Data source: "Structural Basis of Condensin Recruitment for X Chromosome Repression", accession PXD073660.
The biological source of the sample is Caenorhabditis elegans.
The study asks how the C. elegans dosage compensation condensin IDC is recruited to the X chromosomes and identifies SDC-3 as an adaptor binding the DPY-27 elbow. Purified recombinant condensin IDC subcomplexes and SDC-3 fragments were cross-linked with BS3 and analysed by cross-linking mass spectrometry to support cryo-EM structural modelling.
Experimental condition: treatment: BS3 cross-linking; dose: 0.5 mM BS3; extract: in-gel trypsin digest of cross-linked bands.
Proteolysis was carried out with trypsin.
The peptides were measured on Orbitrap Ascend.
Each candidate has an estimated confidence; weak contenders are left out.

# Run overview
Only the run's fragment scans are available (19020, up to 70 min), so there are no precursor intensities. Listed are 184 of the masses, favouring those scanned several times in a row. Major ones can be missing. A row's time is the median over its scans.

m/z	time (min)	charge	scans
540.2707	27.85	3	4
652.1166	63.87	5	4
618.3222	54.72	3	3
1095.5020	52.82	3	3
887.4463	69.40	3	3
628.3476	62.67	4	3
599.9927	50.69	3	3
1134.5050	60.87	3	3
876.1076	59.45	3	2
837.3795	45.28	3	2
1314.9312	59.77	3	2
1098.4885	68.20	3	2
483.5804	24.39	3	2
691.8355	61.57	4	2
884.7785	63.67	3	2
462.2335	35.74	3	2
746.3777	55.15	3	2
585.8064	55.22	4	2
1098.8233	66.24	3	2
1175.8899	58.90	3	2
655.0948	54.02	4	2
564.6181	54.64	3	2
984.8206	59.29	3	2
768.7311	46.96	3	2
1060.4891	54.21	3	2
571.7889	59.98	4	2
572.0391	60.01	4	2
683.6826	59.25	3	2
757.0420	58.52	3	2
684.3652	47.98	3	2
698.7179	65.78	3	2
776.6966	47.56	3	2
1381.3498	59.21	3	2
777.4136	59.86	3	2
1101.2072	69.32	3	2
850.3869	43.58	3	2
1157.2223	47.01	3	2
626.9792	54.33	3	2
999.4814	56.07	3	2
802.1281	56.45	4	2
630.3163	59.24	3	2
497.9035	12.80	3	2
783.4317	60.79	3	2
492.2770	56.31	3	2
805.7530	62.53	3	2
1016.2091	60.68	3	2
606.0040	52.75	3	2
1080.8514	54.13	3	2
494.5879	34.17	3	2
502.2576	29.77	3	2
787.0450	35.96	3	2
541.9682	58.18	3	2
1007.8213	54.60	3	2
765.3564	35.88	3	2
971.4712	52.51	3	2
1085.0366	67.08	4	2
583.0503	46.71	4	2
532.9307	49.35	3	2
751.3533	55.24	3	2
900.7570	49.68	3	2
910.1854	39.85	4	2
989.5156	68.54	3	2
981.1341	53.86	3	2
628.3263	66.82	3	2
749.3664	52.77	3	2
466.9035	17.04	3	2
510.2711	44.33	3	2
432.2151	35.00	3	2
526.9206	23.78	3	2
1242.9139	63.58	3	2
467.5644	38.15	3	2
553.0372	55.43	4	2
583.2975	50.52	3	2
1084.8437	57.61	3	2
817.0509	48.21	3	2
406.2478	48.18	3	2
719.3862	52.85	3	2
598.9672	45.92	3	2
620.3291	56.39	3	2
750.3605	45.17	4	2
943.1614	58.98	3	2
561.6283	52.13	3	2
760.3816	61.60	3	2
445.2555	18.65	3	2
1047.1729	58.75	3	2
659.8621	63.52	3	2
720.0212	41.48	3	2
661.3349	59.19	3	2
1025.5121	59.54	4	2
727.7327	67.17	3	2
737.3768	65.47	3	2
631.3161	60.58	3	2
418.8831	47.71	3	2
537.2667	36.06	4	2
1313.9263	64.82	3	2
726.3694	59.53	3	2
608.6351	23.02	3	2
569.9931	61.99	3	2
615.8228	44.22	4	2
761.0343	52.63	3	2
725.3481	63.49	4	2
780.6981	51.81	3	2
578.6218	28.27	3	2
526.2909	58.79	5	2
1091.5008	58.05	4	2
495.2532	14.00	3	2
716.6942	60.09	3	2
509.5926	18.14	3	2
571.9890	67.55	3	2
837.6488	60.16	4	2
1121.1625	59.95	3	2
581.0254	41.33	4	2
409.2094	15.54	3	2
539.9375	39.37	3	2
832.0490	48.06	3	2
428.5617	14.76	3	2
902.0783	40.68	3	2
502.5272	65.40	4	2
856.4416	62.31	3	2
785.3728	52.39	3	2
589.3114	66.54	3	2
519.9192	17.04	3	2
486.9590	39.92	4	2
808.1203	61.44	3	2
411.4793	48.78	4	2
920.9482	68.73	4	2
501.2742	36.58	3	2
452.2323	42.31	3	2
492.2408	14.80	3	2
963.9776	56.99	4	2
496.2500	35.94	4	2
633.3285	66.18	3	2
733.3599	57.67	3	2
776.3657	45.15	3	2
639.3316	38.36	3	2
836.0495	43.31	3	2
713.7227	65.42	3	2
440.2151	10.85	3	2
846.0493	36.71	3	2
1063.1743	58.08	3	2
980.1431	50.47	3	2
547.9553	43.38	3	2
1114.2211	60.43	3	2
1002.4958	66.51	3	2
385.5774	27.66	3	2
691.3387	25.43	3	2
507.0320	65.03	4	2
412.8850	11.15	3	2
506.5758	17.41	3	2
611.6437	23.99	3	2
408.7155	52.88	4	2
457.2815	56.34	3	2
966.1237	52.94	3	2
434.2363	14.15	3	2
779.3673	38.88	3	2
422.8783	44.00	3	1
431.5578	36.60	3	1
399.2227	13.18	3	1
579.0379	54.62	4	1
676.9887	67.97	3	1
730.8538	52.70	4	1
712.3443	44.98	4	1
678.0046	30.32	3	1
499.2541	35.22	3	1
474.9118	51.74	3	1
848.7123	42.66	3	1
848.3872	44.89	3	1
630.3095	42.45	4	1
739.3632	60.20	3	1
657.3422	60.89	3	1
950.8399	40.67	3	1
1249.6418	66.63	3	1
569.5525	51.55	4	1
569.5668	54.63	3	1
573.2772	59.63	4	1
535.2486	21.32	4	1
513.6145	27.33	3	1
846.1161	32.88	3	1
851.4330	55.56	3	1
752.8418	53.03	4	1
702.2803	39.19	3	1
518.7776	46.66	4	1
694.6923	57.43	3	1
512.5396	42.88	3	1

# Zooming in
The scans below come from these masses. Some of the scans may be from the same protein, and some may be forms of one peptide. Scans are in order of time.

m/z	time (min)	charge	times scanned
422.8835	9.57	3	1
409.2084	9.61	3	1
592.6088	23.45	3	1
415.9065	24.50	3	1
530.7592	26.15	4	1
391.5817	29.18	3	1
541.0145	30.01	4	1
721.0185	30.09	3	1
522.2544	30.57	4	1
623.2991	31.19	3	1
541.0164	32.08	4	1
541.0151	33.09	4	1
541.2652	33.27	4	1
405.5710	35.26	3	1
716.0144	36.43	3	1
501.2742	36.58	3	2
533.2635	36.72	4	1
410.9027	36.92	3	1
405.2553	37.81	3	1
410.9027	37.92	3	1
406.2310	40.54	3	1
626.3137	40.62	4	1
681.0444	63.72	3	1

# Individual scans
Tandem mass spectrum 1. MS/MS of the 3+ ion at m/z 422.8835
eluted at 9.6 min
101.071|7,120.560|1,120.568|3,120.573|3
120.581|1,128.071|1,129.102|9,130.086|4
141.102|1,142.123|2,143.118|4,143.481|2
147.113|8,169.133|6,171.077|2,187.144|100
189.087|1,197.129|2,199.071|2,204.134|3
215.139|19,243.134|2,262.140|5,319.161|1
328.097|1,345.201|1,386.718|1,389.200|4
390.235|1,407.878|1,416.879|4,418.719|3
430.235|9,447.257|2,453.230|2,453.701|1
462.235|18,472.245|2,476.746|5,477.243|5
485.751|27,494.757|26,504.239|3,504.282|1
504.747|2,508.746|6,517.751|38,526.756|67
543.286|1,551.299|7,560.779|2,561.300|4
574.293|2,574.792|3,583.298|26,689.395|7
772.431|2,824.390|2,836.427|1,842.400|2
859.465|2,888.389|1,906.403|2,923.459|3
Proposed sequence: TLESM[Oxidation]KNK[Carbamidomethyl]DK (confidence 55%); alternatively TLESM[Oxidation]KNKD[Carbamidomethyl]K (confidence 15%)
Too few site-determining ions to place the modification firmly.
Fragment annotation, assuming the first:
| m/z | ion |
|---|---|
| 147.113 | y1 |
| 262.140 | y2 |
| 447.257 | y3 |
| 561.300 | y4 |
| 689.395 | y5 |
| 345.201 | y5^2 |
| 836.427 | y6 |
| 418.719 | y6^2 |
| 923.459 | y7 |
| 462.235 | y7^2 |
| 526.756 | y8^2 |
| 583.298 | y9^2 |
| 389.200 | y9^3 |
| 215.139 | b2 |
| 129.102 | y1-H2O |
| 130.086 | y1-NH3 |
| 543.286 | y4-H2O |
| 772.431 | y6-CH4SO |
| 386.718 | y6-CH4SO^2 |
| 859.465 | y7-CH4SO |
| 430.235 | y7-CH4SO^2 |
| 453.230 | y7-H2O^2 |
| 494.757 | y8-CH4SO^2 |
| 517.751 | y8-H2O^2 |
| 551.299 | y9-CH4SO^2 |
| 574.293 | y9-H2O^2 |
| 197.129 | b2-H2O |
| 187.144 | a2 |
| 416.879 | prec-H2O^3 |
| 243.134 | int. LE |
| 574.792 | y9-H2O^2+i |

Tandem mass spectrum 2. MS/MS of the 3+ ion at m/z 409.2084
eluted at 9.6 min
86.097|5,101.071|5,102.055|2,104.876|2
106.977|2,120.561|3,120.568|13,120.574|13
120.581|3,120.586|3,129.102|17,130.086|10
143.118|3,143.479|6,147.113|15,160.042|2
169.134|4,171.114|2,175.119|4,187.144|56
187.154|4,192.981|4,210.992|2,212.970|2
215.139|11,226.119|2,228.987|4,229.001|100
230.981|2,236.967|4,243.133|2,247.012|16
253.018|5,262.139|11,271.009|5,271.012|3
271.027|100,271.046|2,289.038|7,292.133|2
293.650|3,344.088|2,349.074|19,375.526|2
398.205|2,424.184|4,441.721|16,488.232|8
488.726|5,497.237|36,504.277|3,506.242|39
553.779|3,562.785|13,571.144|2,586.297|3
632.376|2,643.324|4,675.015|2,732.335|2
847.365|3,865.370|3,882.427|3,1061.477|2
Proposed sequence: TLESM[Dioxidation]KNKDK (confidence 90%)
Fragment annotation:
| m/z | ion |
|---|---|
| 147.113 | y1 |
| 262.139 | y2 |
| 504.277 | y4 |
| 632.376 | y5 |
| 398.205 | y6^2 |
| 882.427 | y7 |
| 441.721 | y7^2 |
| 506.242 | y8^2 |
| 562.785 | y9^2 |
| 375.526 | y9^3 |
| 215.139 | b2 |
| 129.102 | y1-H2O |
| 130.086 | y1-NH3 |
| 497.237 | y8-H2O^2 |
| 553.779 | y9-H2O^2 |
| 187.144 | a2 |
| 86.097 | imm L/I |
| 102.055 | imm E |

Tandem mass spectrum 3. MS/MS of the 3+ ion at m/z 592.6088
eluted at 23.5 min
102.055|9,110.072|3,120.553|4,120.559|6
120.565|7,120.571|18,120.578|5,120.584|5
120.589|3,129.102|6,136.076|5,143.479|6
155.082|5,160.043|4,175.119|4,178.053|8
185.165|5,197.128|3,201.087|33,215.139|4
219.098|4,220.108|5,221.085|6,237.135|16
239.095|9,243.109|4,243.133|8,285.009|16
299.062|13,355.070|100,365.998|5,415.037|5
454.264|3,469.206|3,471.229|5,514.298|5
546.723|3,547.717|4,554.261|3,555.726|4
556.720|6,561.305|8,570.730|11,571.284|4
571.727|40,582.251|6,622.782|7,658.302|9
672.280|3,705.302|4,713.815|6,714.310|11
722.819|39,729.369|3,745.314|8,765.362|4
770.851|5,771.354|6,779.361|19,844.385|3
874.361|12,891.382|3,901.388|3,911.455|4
Proposed sequence: VHSEEYEKNQAEIEA (confidence 99%)
Fragment annotation:
| m/z | ion |
|---|---|
| 219.098 | y2 |
| 237.135 | b2 |
| 582.251 | b5 |
| 745.314 | b6 |
| 874.361 | b7 |
| 622.782 | b10^2 |
| 658.302 | b11^2 |
| 722.819 | b12^2 |
| 779.361 | b13^2 |
| 201.087 | y2-H2O |
| 713.815 | b12-H2O^2 |
| 714.310 | b12-NH3^2 |
| 770.851 | b13-NH3^2 |
| 554.261 | a5 |
| 102.055 | imm E |
| 110.072 | imm H |
| 136.076 | imm Y |
| 771.354 | b13-NH3^2+i |

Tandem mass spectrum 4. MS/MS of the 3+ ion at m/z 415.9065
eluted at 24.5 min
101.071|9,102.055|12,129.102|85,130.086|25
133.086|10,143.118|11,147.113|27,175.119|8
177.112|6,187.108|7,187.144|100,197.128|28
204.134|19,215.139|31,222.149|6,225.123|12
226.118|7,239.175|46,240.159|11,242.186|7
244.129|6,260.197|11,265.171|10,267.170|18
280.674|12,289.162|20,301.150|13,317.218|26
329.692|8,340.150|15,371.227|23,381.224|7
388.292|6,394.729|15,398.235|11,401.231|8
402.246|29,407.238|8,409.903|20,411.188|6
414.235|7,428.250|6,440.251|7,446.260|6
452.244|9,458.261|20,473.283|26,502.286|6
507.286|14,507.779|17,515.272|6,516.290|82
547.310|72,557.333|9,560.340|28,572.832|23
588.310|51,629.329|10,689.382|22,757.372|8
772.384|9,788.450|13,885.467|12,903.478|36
Proposed sequence: TLKDVED[Carbamidomethyl]KIK (confidence 75%); alternatively TLKDVEDK[Carbamidomethyl]IK (confidence 10%)
Too few site-determining ions to place the modification firmly.
Fragment annotation, assuming the first:
| m/z | ion |
|---|---|
| 147.113 | y1 |
| 260.197 | y2 |
| 388.292 | y3 |
| 560.340 | y4 |
| 280.674 | y4^2 |
| 689.382 | y5 |
| 788.450 | y6 |
| 394.729 | y6^2 |
| 903.478 | y7 |
| 452.244 | y7^2 |
| 516.290 | y8^2 |
| 572.832 | y9^2 |
| 215.139 | b2 |
| 458.261 | b4 |
| 557.333 | b5 |
| 129.102 | y1-H2O |
| 130.086 | y1-NH3 |
| 242.186 | y2-H2O |
| 885.467 | y7-H2O |
| 507.286 | y8-H2O^2 |
| 507.779 | y8-NH3^2 |
| 197.128 | b2-H2O |
| 440.251 | b4-H2O |
| 187.144 | a2 |
| 409.903 | prec-H2O^3 |
| 244.129 | int. KD |
| 301.150 | int. D[Carbamidomethyl]K |
| 414.235 | int. D[Carbamidomethyl]KI |
| 102.055 | imm E |

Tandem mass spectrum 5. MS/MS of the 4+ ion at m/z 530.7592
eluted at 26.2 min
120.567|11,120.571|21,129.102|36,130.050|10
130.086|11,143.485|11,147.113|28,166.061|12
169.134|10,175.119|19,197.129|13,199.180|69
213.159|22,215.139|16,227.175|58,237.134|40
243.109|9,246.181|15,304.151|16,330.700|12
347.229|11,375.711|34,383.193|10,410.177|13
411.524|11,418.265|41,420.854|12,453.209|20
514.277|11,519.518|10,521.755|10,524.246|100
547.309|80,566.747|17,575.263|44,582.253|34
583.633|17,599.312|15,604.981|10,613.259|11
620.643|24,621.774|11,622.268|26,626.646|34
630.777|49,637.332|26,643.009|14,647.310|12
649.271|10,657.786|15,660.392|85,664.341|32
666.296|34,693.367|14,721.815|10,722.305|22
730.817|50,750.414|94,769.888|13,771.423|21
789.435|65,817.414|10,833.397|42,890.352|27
Proposed sequence: none found

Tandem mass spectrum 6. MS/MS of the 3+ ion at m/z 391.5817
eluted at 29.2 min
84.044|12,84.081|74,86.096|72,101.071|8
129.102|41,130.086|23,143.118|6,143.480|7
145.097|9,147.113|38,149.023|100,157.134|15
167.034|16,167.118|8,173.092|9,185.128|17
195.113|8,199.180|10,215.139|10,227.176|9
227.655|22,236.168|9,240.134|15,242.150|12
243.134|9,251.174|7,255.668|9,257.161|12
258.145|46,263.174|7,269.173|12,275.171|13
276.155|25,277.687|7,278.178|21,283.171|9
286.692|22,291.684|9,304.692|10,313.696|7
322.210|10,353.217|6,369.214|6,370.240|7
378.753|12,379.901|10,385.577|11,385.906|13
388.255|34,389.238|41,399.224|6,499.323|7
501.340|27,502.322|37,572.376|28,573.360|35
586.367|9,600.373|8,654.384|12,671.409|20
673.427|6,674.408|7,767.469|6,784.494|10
Proposed sequence: KKELTALLQK with an M+1 precursor (confidence 85%)
Fragment annotation:
| m/z | ion |
|---|---|
| 147.113 | y1 |
| 275.171 | y2 |
| 388.255 | y3 |
| 501.340 | y4 |
| 251.174 | y4^2 |
| 572.376 | y5 |
| 286.692 | y5^2 |
| 673.427 | y6 |
| 129.102 | b2^2 |
| 499.323 | b4 |
| 600.373 | b5 |
| 671.409 | b6 |
| 784.494 | b7 |
| 130.086 | y1-NH3 |
| 257.161 | y2-H2O |
| 258.145 | y2-NH3 |
| 278.178 | y5-NH3^2 |
| 369.214 | b3-NH3 |
| 291.684 | b5-H2O^2 |
| 654.384 | b6-NH3 |
| 767.469 | b7-NH3 |
| 385.577 | prec-NH3^3 |
| 145.097 | int. TA-CO |
| 157.134 | int. AL-CO |
| 173.092 | int. TA |
| 185.128 | int. AL |
| 199.180 | int. LL-CO |
| 215.139 | int. LT |
| 227.176 | int. LL |
| 242.150 | int. LQ |
| 243.134 | int. EL |
| 84.044 | imm E-H2O |
| 84.081 | imm K-NH3 |
| 86.096 | imm L/I |
| 101.071 | imm Q |

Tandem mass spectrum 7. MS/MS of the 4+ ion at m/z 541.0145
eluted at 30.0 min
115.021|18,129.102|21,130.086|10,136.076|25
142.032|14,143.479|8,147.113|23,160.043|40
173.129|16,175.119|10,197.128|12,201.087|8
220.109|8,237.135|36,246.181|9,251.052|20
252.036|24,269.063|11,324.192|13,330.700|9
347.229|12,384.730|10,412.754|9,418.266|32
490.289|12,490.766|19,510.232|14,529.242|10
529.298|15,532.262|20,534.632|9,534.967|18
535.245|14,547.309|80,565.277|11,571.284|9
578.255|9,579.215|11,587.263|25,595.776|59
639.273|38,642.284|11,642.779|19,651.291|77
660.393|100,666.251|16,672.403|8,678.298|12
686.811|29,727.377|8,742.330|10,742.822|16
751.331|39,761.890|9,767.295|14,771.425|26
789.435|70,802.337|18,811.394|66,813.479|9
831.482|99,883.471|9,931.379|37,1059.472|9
Proposed sequence: VHSE[Carbamidomethyl]EYEKNQAEIEATVK (confidence 65%); alternatively VHSEE[Carbamidomethyl]YEKNQAEIEATVK (confidence 5%)
Too few site-determining ions to place the modification firmly.
Fragment annotation, assuming the first:
| m/z | ion |
|---|---|
| 147.113 | y1 |
| 246.181 | y2 |
| 347.229 | y3 |
| 418.266 | y4 |
| 547.309 | y5 |
| 660.393 | y6 |
| 330.700 | y6^2 |
| 789.435 | y7 |
| 761.890 | y13^2 |
| 237.135 | b2 |
| 510.232 | b4 |
| 639.273 | b5 |
| 802.337 | b6 |
| 931.379 | b7 |
| 1059.472 | b8 |
| 587.263 | b9^2 |
| 651.291 | b10^2 |
| 686.811 | b11^2 |
| 751.331 | b12^2 |
| 129.102 | y1-H2O |
| 130.086 | y1-NH3 |
| 529.298 | y5-H2O |
| 771.425 | y7-H2O |
| 578.255 | b9-H2O^2 |
| 642.284 | b10-H2O^2 |
| 642.779 | b10-NH3^2 |
| 678.298 | b11-NH3^2 |
| 742.330 | b12-H2O^2 |
| 742.822 | b12-NH3^2 |
| 201.087 | int. AE |
| 136.076 | imm Y |

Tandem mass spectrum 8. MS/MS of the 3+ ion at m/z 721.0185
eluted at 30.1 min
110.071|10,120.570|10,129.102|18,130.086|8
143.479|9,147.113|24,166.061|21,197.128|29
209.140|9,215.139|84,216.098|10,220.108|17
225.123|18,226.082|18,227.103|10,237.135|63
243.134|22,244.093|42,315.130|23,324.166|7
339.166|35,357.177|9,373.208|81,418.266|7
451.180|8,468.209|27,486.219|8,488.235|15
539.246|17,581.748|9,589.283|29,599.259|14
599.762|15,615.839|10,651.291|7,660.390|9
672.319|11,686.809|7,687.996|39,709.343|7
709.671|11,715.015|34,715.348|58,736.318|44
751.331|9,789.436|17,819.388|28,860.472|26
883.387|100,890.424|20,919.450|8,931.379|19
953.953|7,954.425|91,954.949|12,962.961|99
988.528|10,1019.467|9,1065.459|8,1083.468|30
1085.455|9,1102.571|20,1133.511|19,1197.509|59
Proposed sequence: VHSEEYE[Carbamidomethyl]KNQAEIEATVK (confidence 25%); alternatively VHSEE[Carbamidomethyl]YEKNQAEIEATVK (confidence 25%); alternatively VHSE[Carbamidomethyl]EYEKNQAEIEATVK (confidence 25%)
Too few site-determining ions to place the modification firmly.
Fragment annotation, assuming the first:
| m/z | ion |
|---|---|
| 147.113 | y1 |
| 418.266 | y4 |
| 660.390 | y6 |
| 789.436 | y7 |
| 860.472 | y8 |
| 988.528 | y9 |
| 1102.571 | y10 |
| 615.839 | y11^2 |
| 919.450 | y15^2 |
| 962.961 | y16^2 |
| 687.996 | y17^3 |
| 237.135 | b2 |
| 324.166 | b3 |
| 931.379 | b7 |
| 651.291 | b10^2 |
| 686.809 | b11^2 |
| 751.331 | b12^2 |
| 129.102 | y1-H2O |
| 130.086 | y1-NH3 |
| 953.953 | y16-H2O^2 |
| 209.140 | a2 |
| 715.015 | prec-H2O^3 |
| 715.348 | prec-NH3^3 |
| 110.071 | imm H |

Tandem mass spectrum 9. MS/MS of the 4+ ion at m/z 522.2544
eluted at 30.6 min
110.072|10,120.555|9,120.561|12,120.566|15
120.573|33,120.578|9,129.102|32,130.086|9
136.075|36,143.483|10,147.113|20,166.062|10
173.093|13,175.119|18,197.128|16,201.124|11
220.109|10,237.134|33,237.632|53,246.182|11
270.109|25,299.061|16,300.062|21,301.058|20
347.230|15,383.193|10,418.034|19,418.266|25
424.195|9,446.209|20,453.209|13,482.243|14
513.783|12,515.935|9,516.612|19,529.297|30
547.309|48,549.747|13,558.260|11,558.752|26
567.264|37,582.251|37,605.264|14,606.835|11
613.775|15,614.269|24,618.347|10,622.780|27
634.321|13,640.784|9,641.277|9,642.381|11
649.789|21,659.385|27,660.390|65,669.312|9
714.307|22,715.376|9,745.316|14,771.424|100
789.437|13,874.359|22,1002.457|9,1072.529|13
Against scan 3, this peptide measures about 310.18 Da heavier. Shared peaks include scan 3's b2, b5, b6, b7 and b10^2.
Proposed sequence: VHSEEYEKNQAE[Dehydrated]IEATVK (confidence 70%)
Fragment annotation:
| m/z | ion |
|---|---|
| 147.113 | y1 |
| 246.182 | y2 |
| 347.230 | y3 |
| 418.266 | y4 |
| 547.309 | y5 |
| 660.390 | y6 |
| 771.424 | y7 |
| 606.835 | y11^2 |
| 237.134 | b2 |
| 453.209 | b4 |
| 582.251 | b5 |
| 745.316 | b6 |
| 874.359 | b7 |
| 1002.457 | b8 |
| 558.752 | b9^2 |
| 622.780 | b10^2 |
| 129.102 | y1-H2O |
| 130.086 | y1-NH3 |
| 201.124 | y4-NH3^2 |
| 529.297 | y5-H2O |
| 642.381 | y6-H2O |
| 549.747 | b9-H2O^2 |
| 613.775 | b10-H2O^2 |
| 614.269 | b10-NH3^2 |
| 649.789 | b11-NH3^2 |
| 173.093 | int. AT |
| 110.072 | imm H |
| 136.075 | imm Y |

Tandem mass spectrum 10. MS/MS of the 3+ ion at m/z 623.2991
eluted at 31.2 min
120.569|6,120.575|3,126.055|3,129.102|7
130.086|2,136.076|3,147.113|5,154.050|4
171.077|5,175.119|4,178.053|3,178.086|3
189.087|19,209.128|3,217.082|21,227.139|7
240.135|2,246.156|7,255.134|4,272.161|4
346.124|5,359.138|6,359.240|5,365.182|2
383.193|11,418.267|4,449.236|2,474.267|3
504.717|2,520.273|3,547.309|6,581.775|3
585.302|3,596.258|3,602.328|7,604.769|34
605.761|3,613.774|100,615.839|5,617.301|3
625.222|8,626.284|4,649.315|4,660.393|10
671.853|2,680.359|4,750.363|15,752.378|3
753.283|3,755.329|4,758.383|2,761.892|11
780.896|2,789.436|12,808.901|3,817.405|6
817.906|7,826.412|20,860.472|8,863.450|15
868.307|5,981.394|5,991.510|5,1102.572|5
Proposed sequence: SEEYEKNQAEIEATVK (confidence 99%)
Fragment annotation:
| m/z | ion |
|---|---|
| 147.113 | y1 |
| 418.267 | y4 |
| 547.309 | y5 |
| 660.393 | y6 |
| 789.436 | y7 |
| 860.472 | y8 |
| 1102.572 | y10 |
| 615.839 | y11^2 |
| 680.359 | y12^2 |
| 761.892 | y13^2 |
| 826.412 | y14^2 |
| 217.082 | b2 |
| 346.124 | b3 |
| 504.717 | b8^2 |
| 129.102 | y1-H2O |
| 130.086 | y1-NH3 |
| 671.853 | y12-NH3^2 |
| 817.405 | y14-H2O^2 |
| 817.906 | y14-NH3^2 |
| 189.087 | a2 |
| 617.301 | prec-H2O^3 |
| 272.161 | int. ATV |
| 136.076 | imm Y |

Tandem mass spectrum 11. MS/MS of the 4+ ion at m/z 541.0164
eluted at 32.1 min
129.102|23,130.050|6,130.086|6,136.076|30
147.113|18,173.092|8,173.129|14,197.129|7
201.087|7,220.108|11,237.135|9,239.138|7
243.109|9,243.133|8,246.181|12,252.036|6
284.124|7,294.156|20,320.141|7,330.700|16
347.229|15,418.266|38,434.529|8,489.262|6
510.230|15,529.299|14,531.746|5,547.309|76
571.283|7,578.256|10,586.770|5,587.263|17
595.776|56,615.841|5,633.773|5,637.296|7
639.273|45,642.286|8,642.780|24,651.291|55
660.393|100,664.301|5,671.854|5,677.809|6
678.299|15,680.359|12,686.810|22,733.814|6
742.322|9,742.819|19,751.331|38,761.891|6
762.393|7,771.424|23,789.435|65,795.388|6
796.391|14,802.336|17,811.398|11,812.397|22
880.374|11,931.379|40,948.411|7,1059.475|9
Proposed sequence: [Carbamidomethyl]-VHSEEYEKNQAEIEATVK (confidence 45%); alternatively VH[Carbamidomethyl]SEEYEKNQAEIEATVK (confidence 20%); alternatively VHSE[Carbamidomethyl]EYEKNQAEIEATVK (confidence 5%)
Too few site-determining ions to place the modification firmly.
Fragment annotation, assuming the first:
| m/z | ion |
|---|---|
| 147.113 | y1 |
| 246.181 | y2 |
| 347.229 | y3 |
| 418.266 | y4 |
| 547.309 | y5 |
| 660.393 | y6 |
| 330.700 | y6^2 |
| 789.435 | y7 |
| 615.841 | y11^2 |
| 680.359 | y12^2 |
| 761.891 | y13^2 |
| 294.156 | b2 |
| 510.230 | b4 |
| 639.273 | b5 |
| 320.141 | b5^2 |
| 802.336 | b6 |
| 931.379 | b7 |
| 1059.475 | b8 |
| 587.263 | b9^2 |
| 651.291 | b10^2 |
| 434.529 | b10^3 |
| 686.810 | b11^2 |
| 751.331 | b12^2 |
| 130.086 | y1-NH3 |
| 529.299 | y5-H2O |
| 771.424 | y7-H2O |
| 578.256 | b9-H2O^2 |
| 642.286 | b10-H2O^2 |
| 642.780 | b10-NH3^2 |
| 677.809 | b11-H2O^2 |
| 678.299 | b11-NH3^2 |
| 742.322 | b12-H2O^2 |
| 742.819 | b12-NH3^2 |
| 129.102 | a1 |
| 173.092 | int. AT |
| 201.087 | int. AE |
| 243.109 | int. NQ |
| 243.133 | int. EI |
| 136.076 | imm Y |
| 762.393 | y13^2+i |

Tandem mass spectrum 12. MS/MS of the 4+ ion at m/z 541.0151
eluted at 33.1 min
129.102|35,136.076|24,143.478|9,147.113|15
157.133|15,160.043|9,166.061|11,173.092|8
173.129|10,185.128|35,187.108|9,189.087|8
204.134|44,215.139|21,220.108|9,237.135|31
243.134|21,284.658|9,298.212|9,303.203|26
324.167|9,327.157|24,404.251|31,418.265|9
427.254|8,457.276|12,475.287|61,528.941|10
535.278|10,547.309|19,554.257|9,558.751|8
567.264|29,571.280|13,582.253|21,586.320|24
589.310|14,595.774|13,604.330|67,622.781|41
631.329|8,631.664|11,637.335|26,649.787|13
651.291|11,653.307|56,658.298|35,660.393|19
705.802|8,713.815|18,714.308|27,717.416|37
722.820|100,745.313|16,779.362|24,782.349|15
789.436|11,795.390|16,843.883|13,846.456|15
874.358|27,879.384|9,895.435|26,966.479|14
Proposed sequence: not identified

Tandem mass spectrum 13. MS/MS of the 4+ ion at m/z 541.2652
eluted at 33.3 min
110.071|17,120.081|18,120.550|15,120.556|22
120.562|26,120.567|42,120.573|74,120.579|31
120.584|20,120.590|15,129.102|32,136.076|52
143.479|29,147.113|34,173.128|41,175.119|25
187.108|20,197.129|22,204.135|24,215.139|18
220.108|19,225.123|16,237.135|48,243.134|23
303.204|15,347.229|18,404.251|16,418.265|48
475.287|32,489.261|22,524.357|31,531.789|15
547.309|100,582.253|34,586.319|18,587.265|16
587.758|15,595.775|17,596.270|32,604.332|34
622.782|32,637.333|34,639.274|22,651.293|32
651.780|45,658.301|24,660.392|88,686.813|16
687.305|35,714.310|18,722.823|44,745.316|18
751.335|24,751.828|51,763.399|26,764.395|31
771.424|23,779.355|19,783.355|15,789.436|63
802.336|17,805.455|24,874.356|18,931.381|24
Proposed sequence: VHSEEYEK[Carboxymethyl]NQAEIEATVK (confidence 40%)
Fragment annotation:
| m/z | ion |
|---|---|
| 147.113 | y1 |
| 347.229 | y3 |
| 418.265 | y4 |
| 547.309 | y5 |
| 660.392 | y6 |
| 789.436 | y7 |
| 237.135 | b2 |
| 582.253 | b5 |
| 745.316 | b6 |
| 874.356 | b7 |
| 587.758 | b9^2 |
| 651.780 | b10^2 |
| 687.305 | b11^2 |
| 751.828 | b12^2 |
| 129.102 | y1-H2O |
| 771.424 | y7-H2O |
| 110.071 | imm H |
| 136.076 | imm Y |

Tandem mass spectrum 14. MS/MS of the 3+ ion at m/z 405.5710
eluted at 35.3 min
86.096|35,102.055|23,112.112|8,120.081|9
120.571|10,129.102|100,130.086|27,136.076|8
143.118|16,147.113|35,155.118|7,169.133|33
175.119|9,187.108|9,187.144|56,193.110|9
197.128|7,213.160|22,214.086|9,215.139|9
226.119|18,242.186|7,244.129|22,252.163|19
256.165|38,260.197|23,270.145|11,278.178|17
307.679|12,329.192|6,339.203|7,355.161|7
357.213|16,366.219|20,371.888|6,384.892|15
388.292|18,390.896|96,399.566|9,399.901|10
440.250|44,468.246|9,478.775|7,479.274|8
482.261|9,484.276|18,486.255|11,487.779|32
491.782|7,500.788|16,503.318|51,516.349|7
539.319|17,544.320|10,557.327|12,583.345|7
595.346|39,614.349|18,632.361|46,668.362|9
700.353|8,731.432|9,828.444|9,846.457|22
Proposed sequence: [Delta:H(2)C(2)]-TLKDVEDKIK (confidence 75%)
Fragment annotation:
| m/z | ion |
|---|---|
| 147.113 | y1 |
| 260.197 | y2 |
| 388.292 | y3 |
| 503.318 | y4 |
| 252.163 | y4^2 |
| 632.361 | y5 |
| 731.432 | y6 |
| 366.219 | y6^2 |
| 846.457 | y7 |
| 487.779 | y8^2 |
| 544.320 | y9^2 |
| 484.276 | b4 |
| 583.345 | b5 |
| 129.102 | y1-H2O |
| 130.086 | y1-NH3 |
| 242.186 | y2-H2O |
| 614.349 | y5-H2O |
| 307.679 | y5-H2O^2 |
| 357.213 | y6-H2O^2 |
| 828.444 | y7-H2O |
| 478.775 | y8-H2O^2 |
| 213.160 | a2 |
| 399.566 | prec-H2O^3 |
| 486.255 | int. EDKI |
| 86.096 | imm L/I |
| 102.055 | imm E |
| 399.901 | prec-H2O^3+i |
| 479.274 | y8-H2O^2+i |

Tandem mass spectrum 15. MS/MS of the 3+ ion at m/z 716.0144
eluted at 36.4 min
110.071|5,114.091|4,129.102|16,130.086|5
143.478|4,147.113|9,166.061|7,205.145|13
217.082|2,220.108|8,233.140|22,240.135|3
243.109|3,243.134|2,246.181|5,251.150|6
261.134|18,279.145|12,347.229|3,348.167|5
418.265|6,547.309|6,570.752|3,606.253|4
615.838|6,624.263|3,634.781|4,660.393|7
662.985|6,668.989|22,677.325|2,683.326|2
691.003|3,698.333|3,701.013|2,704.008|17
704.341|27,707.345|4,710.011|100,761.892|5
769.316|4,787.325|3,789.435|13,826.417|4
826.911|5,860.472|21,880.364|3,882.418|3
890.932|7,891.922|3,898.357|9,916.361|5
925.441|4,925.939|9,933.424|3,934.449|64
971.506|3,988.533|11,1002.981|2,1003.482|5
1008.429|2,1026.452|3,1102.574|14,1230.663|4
Relative to scan 10, the neutral mass is about 278.15 Da heavier. Shared peaks include that scan's y5, y6, y7, y8, y10, y11^2, y13^2 and y14^2. Shifted by that mass: that scan's b3 to 624.263 (b5 here).
Proposed sequence: [Acetyl]-VHSEEYEKNQAEIEATVK (confidence 85%)
Fragment annotation:
| m/z | ion |
|---|---|
| 147.113 | y1 |
| 246.181 | y2 |
| 347.229 | y3 |
| 418.265 | y4 |
| 547.309 | y5 |
| 660.393 | y6 |
| 789.435 | y7 |
| 860.472 | y8 |
| 988.533 | y9 |
| 1102.574 | y10 |
| 1230.663 | y11 |
| 615.838 | y11^2 |
| 761.892 | y13^2 |
| 826.417 | y14^2 |
| 890.932 | y15^2 |
| 934.449 | y16^2 |
| 1002.981 | y17^2 |
| 668.989 | y17^3 |
| 279.145 | b2 |
| 624.263 | b5 |
| 787.325 | b6 |
| 916.361 | b7 |
| 129.102 | y1-H2O |
| 130.086 | y1-NH3 |
| 971.506 | y9-NH3 |
| 882.418 | y15-NH3^2 |
| 925.441 | y16-H2O^2 |
| 925.939 | y16-NH3^2 |
| 261.134 | b2-H2O |
| 348.167 | b3-H2O |
| 606.253 | b5-H2O |
| 769.316 | b6-H2O |
| 898.357 | b7-H2O |
| 1026.452 | b8-H2O |
| 570.752 | b9-H2O^2 |
| 634.781 | b10-H2O^2 |
| 114.091 | a1 |
| 251.150 | a2 |
| 710.011 | prec-H2O^3 |
| 217.082 | int. SE |
| 243.109 | int. NQ |
| 243.134 | int. EI |
| 110.071 | imm H |
| 1003.482 | y17^2+i |

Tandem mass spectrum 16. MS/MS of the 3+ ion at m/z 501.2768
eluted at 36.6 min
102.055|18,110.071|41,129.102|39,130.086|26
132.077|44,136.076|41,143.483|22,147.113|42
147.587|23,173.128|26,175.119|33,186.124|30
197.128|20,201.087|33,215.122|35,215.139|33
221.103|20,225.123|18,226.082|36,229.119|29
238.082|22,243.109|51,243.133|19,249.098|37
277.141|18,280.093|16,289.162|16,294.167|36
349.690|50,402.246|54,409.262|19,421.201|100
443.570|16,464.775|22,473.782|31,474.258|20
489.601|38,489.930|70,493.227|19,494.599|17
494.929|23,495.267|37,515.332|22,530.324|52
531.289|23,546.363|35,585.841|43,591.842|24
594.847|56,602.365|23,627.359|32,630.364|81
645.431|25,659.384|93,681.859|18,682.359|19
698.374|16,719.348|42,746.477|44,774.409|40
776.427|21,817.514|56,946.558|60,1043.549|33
Proposed sequence: NQAEIEATVK[Carbamidomethyl]TLK (confidence 70%)
Fragment annotation:
| m/z | ion |
|---|---|
| 147.113 | y1 |
| 546.363 | y4 |
| 645.431 | y5 |
| 746.477 | y6 |
| 817.514 | y7 |
| 409.262 | y7^2 |
| 946.558 | y8 |
| 473.782 | y8^2 |
| 530.324 | y9^2 |
| 594.847 | y10^2 |
| 630.364 | y11^2 |
| 243.109 | b2 |
| 129.102 | y1-H2O |
| 130.086 | y1-NH3 |
| 464.775 | y8-H2O^2 |
| 585.841 | y10-H2O^2 |
| 226.082 | b2-NH3 |
| 102.055 | imm E |

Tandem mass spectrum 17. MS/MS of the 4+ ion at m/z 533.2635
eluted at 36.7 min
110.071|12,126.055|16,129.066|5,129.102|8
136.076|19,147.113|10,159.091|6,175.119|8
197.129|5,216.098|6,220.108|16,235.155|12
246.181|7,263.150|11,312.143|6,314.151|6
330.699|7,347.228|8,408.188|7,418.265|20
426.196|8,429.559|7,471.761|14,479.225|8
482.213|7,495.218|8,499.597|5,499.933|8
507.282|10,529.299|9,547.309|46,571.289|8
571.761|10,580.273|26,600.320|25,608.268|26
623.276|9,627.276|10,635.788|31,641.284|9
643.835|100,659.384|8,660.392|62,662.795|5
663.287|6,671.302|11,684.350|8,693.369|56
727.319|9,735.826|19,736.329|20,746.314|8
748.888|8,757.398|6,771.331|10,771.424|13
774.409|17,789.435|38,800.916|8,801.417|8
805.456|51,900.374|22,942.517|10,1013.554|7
Relative to scan 15, the neutral mass is about 16.00 Da lighter. Shared peaks include that scan's y1, y2, y3, y4, y5, y6 and y7. Shifted by that mass: scan 15's b2 to 263.150, b5 to 608.268, b6 to 771.331, b7 to 900.374.
Proposed sequence: [Delta:H(2)C(2)]-VHSEEYEKNQAEIEATVK (confidence 85%)
Fragment annotation:
| m/z | ion |
|---|---|
| 147.113 | y1 |
| 246.181 | y2 |
| 347.228 | y3 |
| 418.265 | y4 |
| 547.309 | y5 |
| 660.392 | y6 |
| 330.699 | y6^2 |
| 789.435 | y7 |
| 263.150 | b2 |
| 479.225 | b4 |
| 608.268 | b5 |
| 771.331 | b6 |
| 900.374 | b7 |
| 571.761 | b9^2 |
| 635.788 | b10^2 |
| 671.302 | b11^2 |
| 735.826 | b12^2 |
| 129.102 | y1-H2O |
| 529.299 | y5-H2O |
| 771.424 | y7-H2O |
| 627.276 | b10-NH3^2 |
| 662.795 | b11-NH3^2 |
| 727.319 | b12-NH3^2 |
| 235.155 | a2 |
| 580.273 | a5 |
| 110.071 | imm H |
| 136.076 | imm Y |
| 736.329 | b12^2+i |

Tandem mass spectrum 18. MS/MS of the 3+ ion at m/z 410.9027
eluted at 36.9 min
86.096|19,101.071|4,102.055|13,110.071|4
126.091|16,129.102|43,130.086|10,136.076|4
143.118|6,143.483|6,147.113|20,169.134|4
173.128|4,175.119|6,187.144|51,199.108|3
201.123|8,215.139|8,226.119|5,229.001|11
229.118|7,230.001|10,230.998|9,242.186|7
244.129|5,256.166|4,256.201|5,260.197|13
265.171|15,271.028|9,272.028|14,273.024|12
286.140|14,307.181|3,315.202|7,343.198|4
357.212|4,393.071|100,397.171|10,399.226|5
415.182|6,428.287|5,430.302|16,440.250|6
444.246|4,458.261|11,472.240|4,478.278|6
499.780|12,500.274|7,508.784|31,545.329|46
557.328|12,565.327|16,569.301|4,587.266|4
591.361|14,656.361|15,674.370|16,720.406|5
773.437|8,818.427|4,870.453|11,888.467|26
Proposed sequence: TLKDVEDK[Acetyl]IK (confidence 90%)
Fragment annotation:
| m/z | ion |
|---|---|
| 147.113 | y1 |
| 260.197 | y2 |
| 430.302 | y3 |
| 545.329 | y4 |
| 674.370 | y5 |
| 773.437 | y6 |
| 888.467 | y7 |
| 508.784 | y8^2 |
| 565.327 | y9^2 |
| 215.139 | b2 |
| 458.261 | b4 |
| 557.328 | b5 |
| 129.102 | y1-H2O |
| 130.086 | y1-NH3 |
| 242.186 | y2-H2O |
| 656.361 | y5-H2O |
| 870.453 | y7-H2O |
| 499.780 | y8-H2O^2 |
| 500.274 | y8-NH3^2 |
| 440.250 | b4-H2O |
| 187.144 | a2 |
| 201.123 | int. VE-CO |
| 229.118 | int. VE |
| 244.129 | int. KD |
| 286.140 | int. DK[Acetyl] |
| 343.198 | int. KDV |
| 357.212 | int. LKD |
| 397.171 | int. EDK[Acetyl]-H2O |
| 399.226 | int. DK[Acetyl]I |
| 415.182 | int. EDK[Acetyl] |
| 472.240 | int. KDVE |
| 86.096 | imm L/I |
| 102.055 | imm E |
| 126.091 | imm K(ac)-NH3 |
| 143.118 | imm K(ac) |

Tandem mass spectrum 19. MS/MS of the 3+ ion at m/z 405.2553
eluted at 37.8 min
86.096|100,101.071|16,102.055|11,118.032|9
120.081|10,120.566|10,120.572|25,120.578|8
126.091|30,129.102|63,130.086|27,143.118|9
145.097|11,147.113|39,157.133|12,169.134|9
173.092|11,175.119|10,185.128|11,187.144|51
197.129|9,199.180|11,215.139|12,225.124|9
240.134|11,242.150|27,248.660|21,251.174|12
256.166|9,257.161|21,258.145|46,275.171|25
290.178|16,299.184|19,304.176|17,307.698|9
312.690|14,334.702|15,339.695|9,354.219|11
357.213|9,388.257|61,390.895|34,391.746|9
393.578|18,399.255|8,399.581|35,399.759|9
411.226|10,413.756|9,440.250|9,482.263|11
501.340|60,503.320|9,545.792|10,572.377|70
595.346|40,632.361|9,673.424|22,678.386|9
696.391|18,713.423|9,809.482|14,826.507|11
Proposed sequence: [Acetyl]-KKELTALLQK (confidence 50%); alternatively K[Acetyl]KELTALLQK (confidence 20%); alternatively KK[Acetyl]ELTALLQK (confidence 15%)
Too few site-determining ions to place the modification firmly.
Fragment annotation, assuming the first:
| m/z | ion |
|---|---|
| 147.113 | y1 |
| 275.171 | y2 |
| 388.257 | y3 |
| 501.340 | y4 |
| 251.174 | y4^2 |
| 572.377 | y5 |
| 673.424 | y6 |
| 713.423 | b6 |
| 357.213 | b6^2 |
| 826.507 | b7 |
| 413.756 | b7^2 |
| 129.102 | y1-H2O |
| 130.086 | y1-NH3 |
| 257.161 | y2-H2O |
| 258.145 | y2-NH3 |
| 411.226 | b3-NH3 |
| 312.690 | b5-H2O^2 |
| 696.391 | b6-NH3 |
| 809.482 | b7-NH3 |
| 143.118 | a1 |
| 399.255 | prec-H2O^3 |
| 399.581 | prec-NH3^3 |
| 145.097 | int. TA-CO |
| 157.133 | int. AL-CO |
| 173.092 | int. TA |
| 185.128 | int. AL |
| 187.144 | int. LT-CO |
| 197.129 | int. LT-H2O |
| 215.139 | int. LT |
| 242.150 | int. LQ |
| 86.096 | imm L/I |
| 101.071 | imm Q |
| 102.055 | imm E |

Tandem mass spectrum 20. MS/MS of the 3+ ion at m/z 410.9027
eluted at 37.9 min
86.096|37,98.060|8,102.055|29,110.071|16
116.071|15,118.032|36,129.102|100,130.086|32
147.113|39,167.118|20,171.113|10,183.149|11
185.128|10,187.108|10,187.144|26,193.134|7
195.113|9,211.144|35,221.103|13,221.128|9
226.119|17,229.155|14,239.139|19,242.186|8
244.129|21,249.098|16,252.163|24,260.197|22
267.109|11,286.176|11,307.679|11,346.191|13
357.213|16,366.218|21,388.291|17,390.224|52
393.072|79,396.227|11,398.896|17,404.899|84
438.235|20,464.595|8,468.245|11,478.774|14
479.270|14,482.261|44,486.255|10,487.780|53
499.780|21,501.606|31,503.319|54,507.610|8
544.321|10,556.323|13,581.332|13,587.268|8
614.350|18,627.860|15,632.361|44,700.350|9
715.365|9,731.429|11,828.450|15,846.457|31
Proposed sequence: [Acetyl]-TLKDVEDKIK (confidence 90%)
Fragment annotation:
| m/z | ion |
|---|---|
| 147.113 | y1 |
| 260.197 | y2 |
| 388.291 | y3 |
| 503.319 | y4 |
| 252.163 | y4^2 |
| 632.361 | y5 |
| 731.429 | y6 |
| 366.218 | y6^2 |
| 846.457 | y7 |
| 487.780 | y8^2 |
| 544.321 | y9^2 |
| 486.255 | b8^2 |
| 129.102 | y1-H2O |
| 130.086 | y1-NH3 |
| 242.186 | y2-H2O |
| 614.350 | y5-H2O |
| 307.679 | y5-H2O^2 |
| 357.213 | y6-H2O^2 |
| 828.450 | y7-H2O |
| 478.774 | y8-H2O^2 |
| 479.270 | y8-NH3^2 |
| 239.139 | b2-H2O |
| 482.261 | b4-H2O |
| 581.332 | b5-H2O |
| 116.071 | a1 |
| 229.155 | a2 |
| 404.899 | prec-H2O^3 |
| 244.129 | int. KD |
| 86.096 | imm L/I |
| 102.055 | imm E |

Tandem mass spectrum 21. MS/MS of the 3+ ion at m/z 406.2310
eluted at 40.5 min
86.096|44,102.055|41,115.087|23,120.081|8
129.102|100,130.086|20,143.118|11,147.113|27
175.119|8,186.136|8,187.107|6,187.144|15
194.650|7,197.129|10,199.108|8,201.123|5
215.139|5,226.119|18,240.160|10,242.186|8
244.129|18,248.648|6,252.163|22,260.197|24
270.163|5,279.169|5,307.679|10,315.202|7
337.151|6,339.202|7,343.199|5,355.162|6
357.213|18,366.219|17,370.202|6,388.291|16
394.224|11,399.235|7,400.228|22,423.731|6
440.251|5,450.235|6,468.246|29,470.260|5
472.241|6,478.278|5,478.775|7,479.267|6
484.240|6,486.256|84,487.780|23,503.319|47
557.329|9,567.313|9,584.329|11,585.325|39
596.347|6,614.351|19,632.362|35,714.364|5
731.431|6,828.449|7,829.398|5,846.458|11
Against scan 20, this peptide measures about 14.02 Da lighter. Shared peaks include that scan's y3, y4, y4^2, y5, y6, y6^2, y7 and y8^2.
Proposed sequence: [Formyl]-TLKDVEDKIK (confidence 85%)
Fragment annotation:
| m/z | ion |
|---|---|
| 147.113 | y1 |
| 260.197 | y2 |
| 388.291 | y3 |
| 194.650 | y3^2 |
| 503.319 | y4 |
| 252.163 | y4^2 |
| 632.362 | y5 |
| 731.431 | y6 |
| 366.219 | y6^2 |
| 846.458 | y7 |
| 423.731 | y7^2 |
| 487.780 | y8^2 |
| 486.256 | b4 |
| 585.325 | b5 |
| 714.364 | b6 |
| 829.398 | b7 |
| 129.102 | y1-H2O |
| 130.086 | y1-NH3 |
| 242.186 | y2-H2O |
| 186.136 | y3-NH3^2 |
| 614.351 | y5-H2O |
| 307.679 | y5-H2O^2 |
| 357.213 | y6-H2O^2 |
| 828.449 | y7-H2O |
| 478.775 | y8-H2O^2 |
| 479.267 | y8-NH3^2 |
| 468.246 | b4-H2O |
| 567.313 | b5-H2O |
| 102.055 | a1 |
| 215.139 | a2 |
| 557.329 | a5 |
| 400.228 | prec-H2O^3 |
| 244.129 | int. KD |
| 343.199 | int. KDV |
| 472.241 | int. KDVE |
| 86.096 | imm L/I |

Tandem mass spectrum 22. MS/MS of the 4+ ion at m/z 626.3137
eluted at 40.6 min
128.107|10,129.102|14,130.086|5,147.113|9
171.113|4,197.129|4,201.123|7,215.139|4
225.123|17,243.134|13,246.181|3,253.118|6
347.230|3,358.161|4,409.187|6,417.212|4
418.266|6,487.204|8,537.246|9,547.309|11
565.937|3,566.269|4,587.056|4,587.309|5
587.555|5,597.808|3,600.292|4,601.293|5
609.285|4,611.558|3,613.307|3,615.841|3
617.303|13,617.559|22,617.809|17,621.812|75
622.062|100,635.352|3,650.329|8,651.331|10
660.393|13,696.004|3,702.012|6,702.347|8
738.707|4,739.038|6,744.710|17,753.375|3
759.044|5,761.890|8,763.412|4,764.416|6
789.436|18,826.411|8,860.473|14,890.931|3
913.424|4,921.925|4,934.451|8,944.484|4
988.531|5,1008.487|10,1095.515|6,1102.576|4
Against scan 15, the neutral mass is about 356.20 Da heavier. The peaks in common include scan 15's y8, y9, y10, y11^2, y13^2, y14^2, y15^2 and y16^2. Shifted by that mass: that scan's b2 to 635.352 (b5 here).
Proposed sequence: [Acetyl]-DLKVHSEEYEKNQAEIEATVK (confidence 80%); alternatively DLK[Acetyl]VHSEEYEKNQAEIEATVK (confidence 5%)
Too few site-determining ions to place the modification firmly.
Fragment annotation, assuming the first:
| m/z | ion |
|---|---|
| 147.113 | y1 |
| 246.181 | y2 |
| 347.230 | y3 |
| 418.266 | y4 |
| 547.309 | y5 |
| 660.393 | y6 |
| 789.436 | y7 |
| 860.473 | y8 |
| 988.531 | y9 |
| 1102.576 | y10 |
| 615.841 | y11^2 |
| 761.890 | y13^2 |
| 826.411 | y14^2 |
| 890.931 | y15^2 |
| 934.451 | y16^2 |
| 702.012 | y18^3 |
| 744.710 | y19^3 |
| 587.056 | y20^4 |
| 635.352 | b5 |
| 921.925 | b15^2 |
| 129.102 | y1-H2O |
| 130.086 | y1-NH3 |
| 201.123 | y4-NH3^2 |
| 753.375 | y13-NH3^2 |
| 253.118 | b2-H2O |
| 417.212 | b7-H2O^2 |
| 913.424 | b15-NH3^2 |
| 243.134 | a2 |
| 621.812 | prec-H2O^4 |
| 622.062 | prec-NH3^4 |
| 587.309 | y20^4+i |
| 587.555 | y20^4+2i |
| 702.347 | y18^3+i |

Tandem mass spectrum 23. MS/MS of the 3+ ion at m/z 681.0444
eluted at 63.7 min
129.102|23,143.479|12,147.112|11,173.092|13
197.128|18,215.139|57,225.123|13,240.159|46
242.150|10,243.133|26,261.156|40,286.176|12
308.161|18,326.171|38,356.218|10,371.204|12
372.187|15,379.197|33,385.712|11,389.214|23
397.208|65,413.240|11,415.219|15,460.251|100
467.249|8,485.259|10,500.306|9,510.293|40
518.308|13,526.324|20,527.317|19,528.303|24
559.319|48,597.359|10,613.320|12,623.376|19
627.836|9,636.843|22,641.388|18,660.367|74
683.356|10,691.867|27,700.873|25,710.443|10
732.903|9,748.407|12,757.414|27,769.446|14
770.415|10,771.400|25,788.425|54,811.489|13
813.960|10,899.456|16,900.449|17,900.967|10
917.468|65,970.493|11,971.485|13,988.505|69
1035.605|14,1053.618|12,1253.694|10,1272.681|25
Proposed sequence: KELTALLQK[Formyl]AEQTVAQNK (confidence 75%); alternatively K[Formyl]ELTALLQKAEQTVAQNK (confidence 10%)
Too few site-determining ions to place the modification firmly.
Fragment annotation, assuming the first:
| m/z | ion |
|---|---|
| 147.112 | y1 |
| 261.156 | y2 |
| 389.214 | y3 |
| 460.251 | y4 |
| 559.319 | y5 |
| 660.367 | y6 |
| 788.425 | y7 |
| 917.468 | y8 |
| 988.505 | y9 |
| 527.317 | b9^2 |
| 129.102 | y1-H2O |
| 371.204 | y3-H2O |
| 372.187 | y3-NH3 |
| 770.415 | y7-H2O |
| 771.400 | y7-NH3 |
| 385.712 | y7-H2O^2 |
| 899.456 | y8-H2O |
| 900.449 | y8-NH3 |
| 970.493 | y9-H2O |
| 971.485 | y9-NH3 |
| 518.308 | b9-H2O^2 |
| 732.903 | b13-H2O^2 |
| 173.092 | int. TA |
| 197.128 | int. LT-H2O |
| 215.139 | int. LT |
| 225.123 | int. EL-H2O |
| 242.150 | int. LQ |
| 243.133 | int. EL |
| 286.176 | int. LTA |
| 415.219 | int. ELTA |

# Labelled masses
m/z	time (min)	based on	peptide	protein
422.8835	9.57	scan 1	TLESM[Oxidation]KNK[Carbamidomethyl]DK (uncertain)	mix-1, if the peptide is right
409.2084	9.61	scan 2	TLESM[Dioxidation]KNKDK	mix-1
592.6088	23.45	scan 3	VHSEEYEKNQAEIEA	mix-1
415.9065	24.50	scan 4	TLKDVED[Carbamidomethyl]KIK (site uncertain)	mix-1
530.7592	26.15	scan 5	unknown	-
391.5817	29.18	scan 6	KKELTALLQK with an M+1 precursor	mix-1
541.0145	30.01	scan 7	VHSE[Carbamidomethyl]EYEKNQAEIEATVK (uncertain)	mix-1, if the peptide is right
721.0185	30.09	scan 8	VHSEEYE[Carbamidomethyl]KNQAEIEATVK (only a guess)	mix-1, if the peptide is right
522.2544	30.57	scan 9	VHSEEYEKNQAE[Dehydrated]IEATVK (uncertain)	mix-1, if the peptide is right
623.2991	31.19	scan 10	SEEYEKNQAEIEATVK	mix-1
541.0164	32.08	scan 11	[Carbamidomethyl]-VHSEEYEKNQAEIEATVK (only a guess)	mix-1, if the peptide is right
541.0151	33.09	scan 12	unknown	-
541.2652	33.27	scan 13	VHSEEYEK[Carboxymethyl]NQAEIEATVK (only a guess)	mix-1, if the peptide is right
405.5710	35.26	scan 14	[Delta:H(2)C(2)]-TLKDVEDKIK (uncertain)	mix-1, if the peptide is right
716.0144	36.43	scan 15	[Acetyl]-VHSEEYEKNQAEIEATVK	mix-1
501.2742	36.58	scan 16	NQAEIEATVK[Carbamidomethyl]TLK (uncertain)	mix-1, if the peptide is right
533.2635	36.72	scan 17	[Delta:H(2)C(2)]-VHSEEYEKNQAEIEATVK	mix-1
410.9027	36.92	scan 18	TLKDVEDK[Acetyl]IK	mix-1
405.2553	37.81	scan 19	[Acetyl]-KKELTALLQK (site uncertain)	mix-1
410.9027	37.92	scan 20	[Acetyl]-TLKDVEDKIK	mix-1
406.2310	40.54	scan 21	[Formyl]-TLKDVEDKIK	mix-1
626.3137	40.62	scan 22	[Acetyl]-DLKVHSEEYEKNQAEIEATVK (site uncertain)	mix-1
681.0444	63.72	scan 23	KELTALLQK[Formyl]AEQTVAQNK (site uncertain)	mix-1

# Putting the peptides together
- Scans 2, 3, 4, 6, 10, 15, 17, 18, 19, 20, 21, 22 and 23: 8 peptides of Mitotic chromosome and X-chromosome-associated protein mix-1 (mix-1, Q09591). These scans cover residues 759-799 and 806-824 of its 1244 residues. Scans 1, 7, 8, 9, 11, 13, 14 and 16 may belong here too.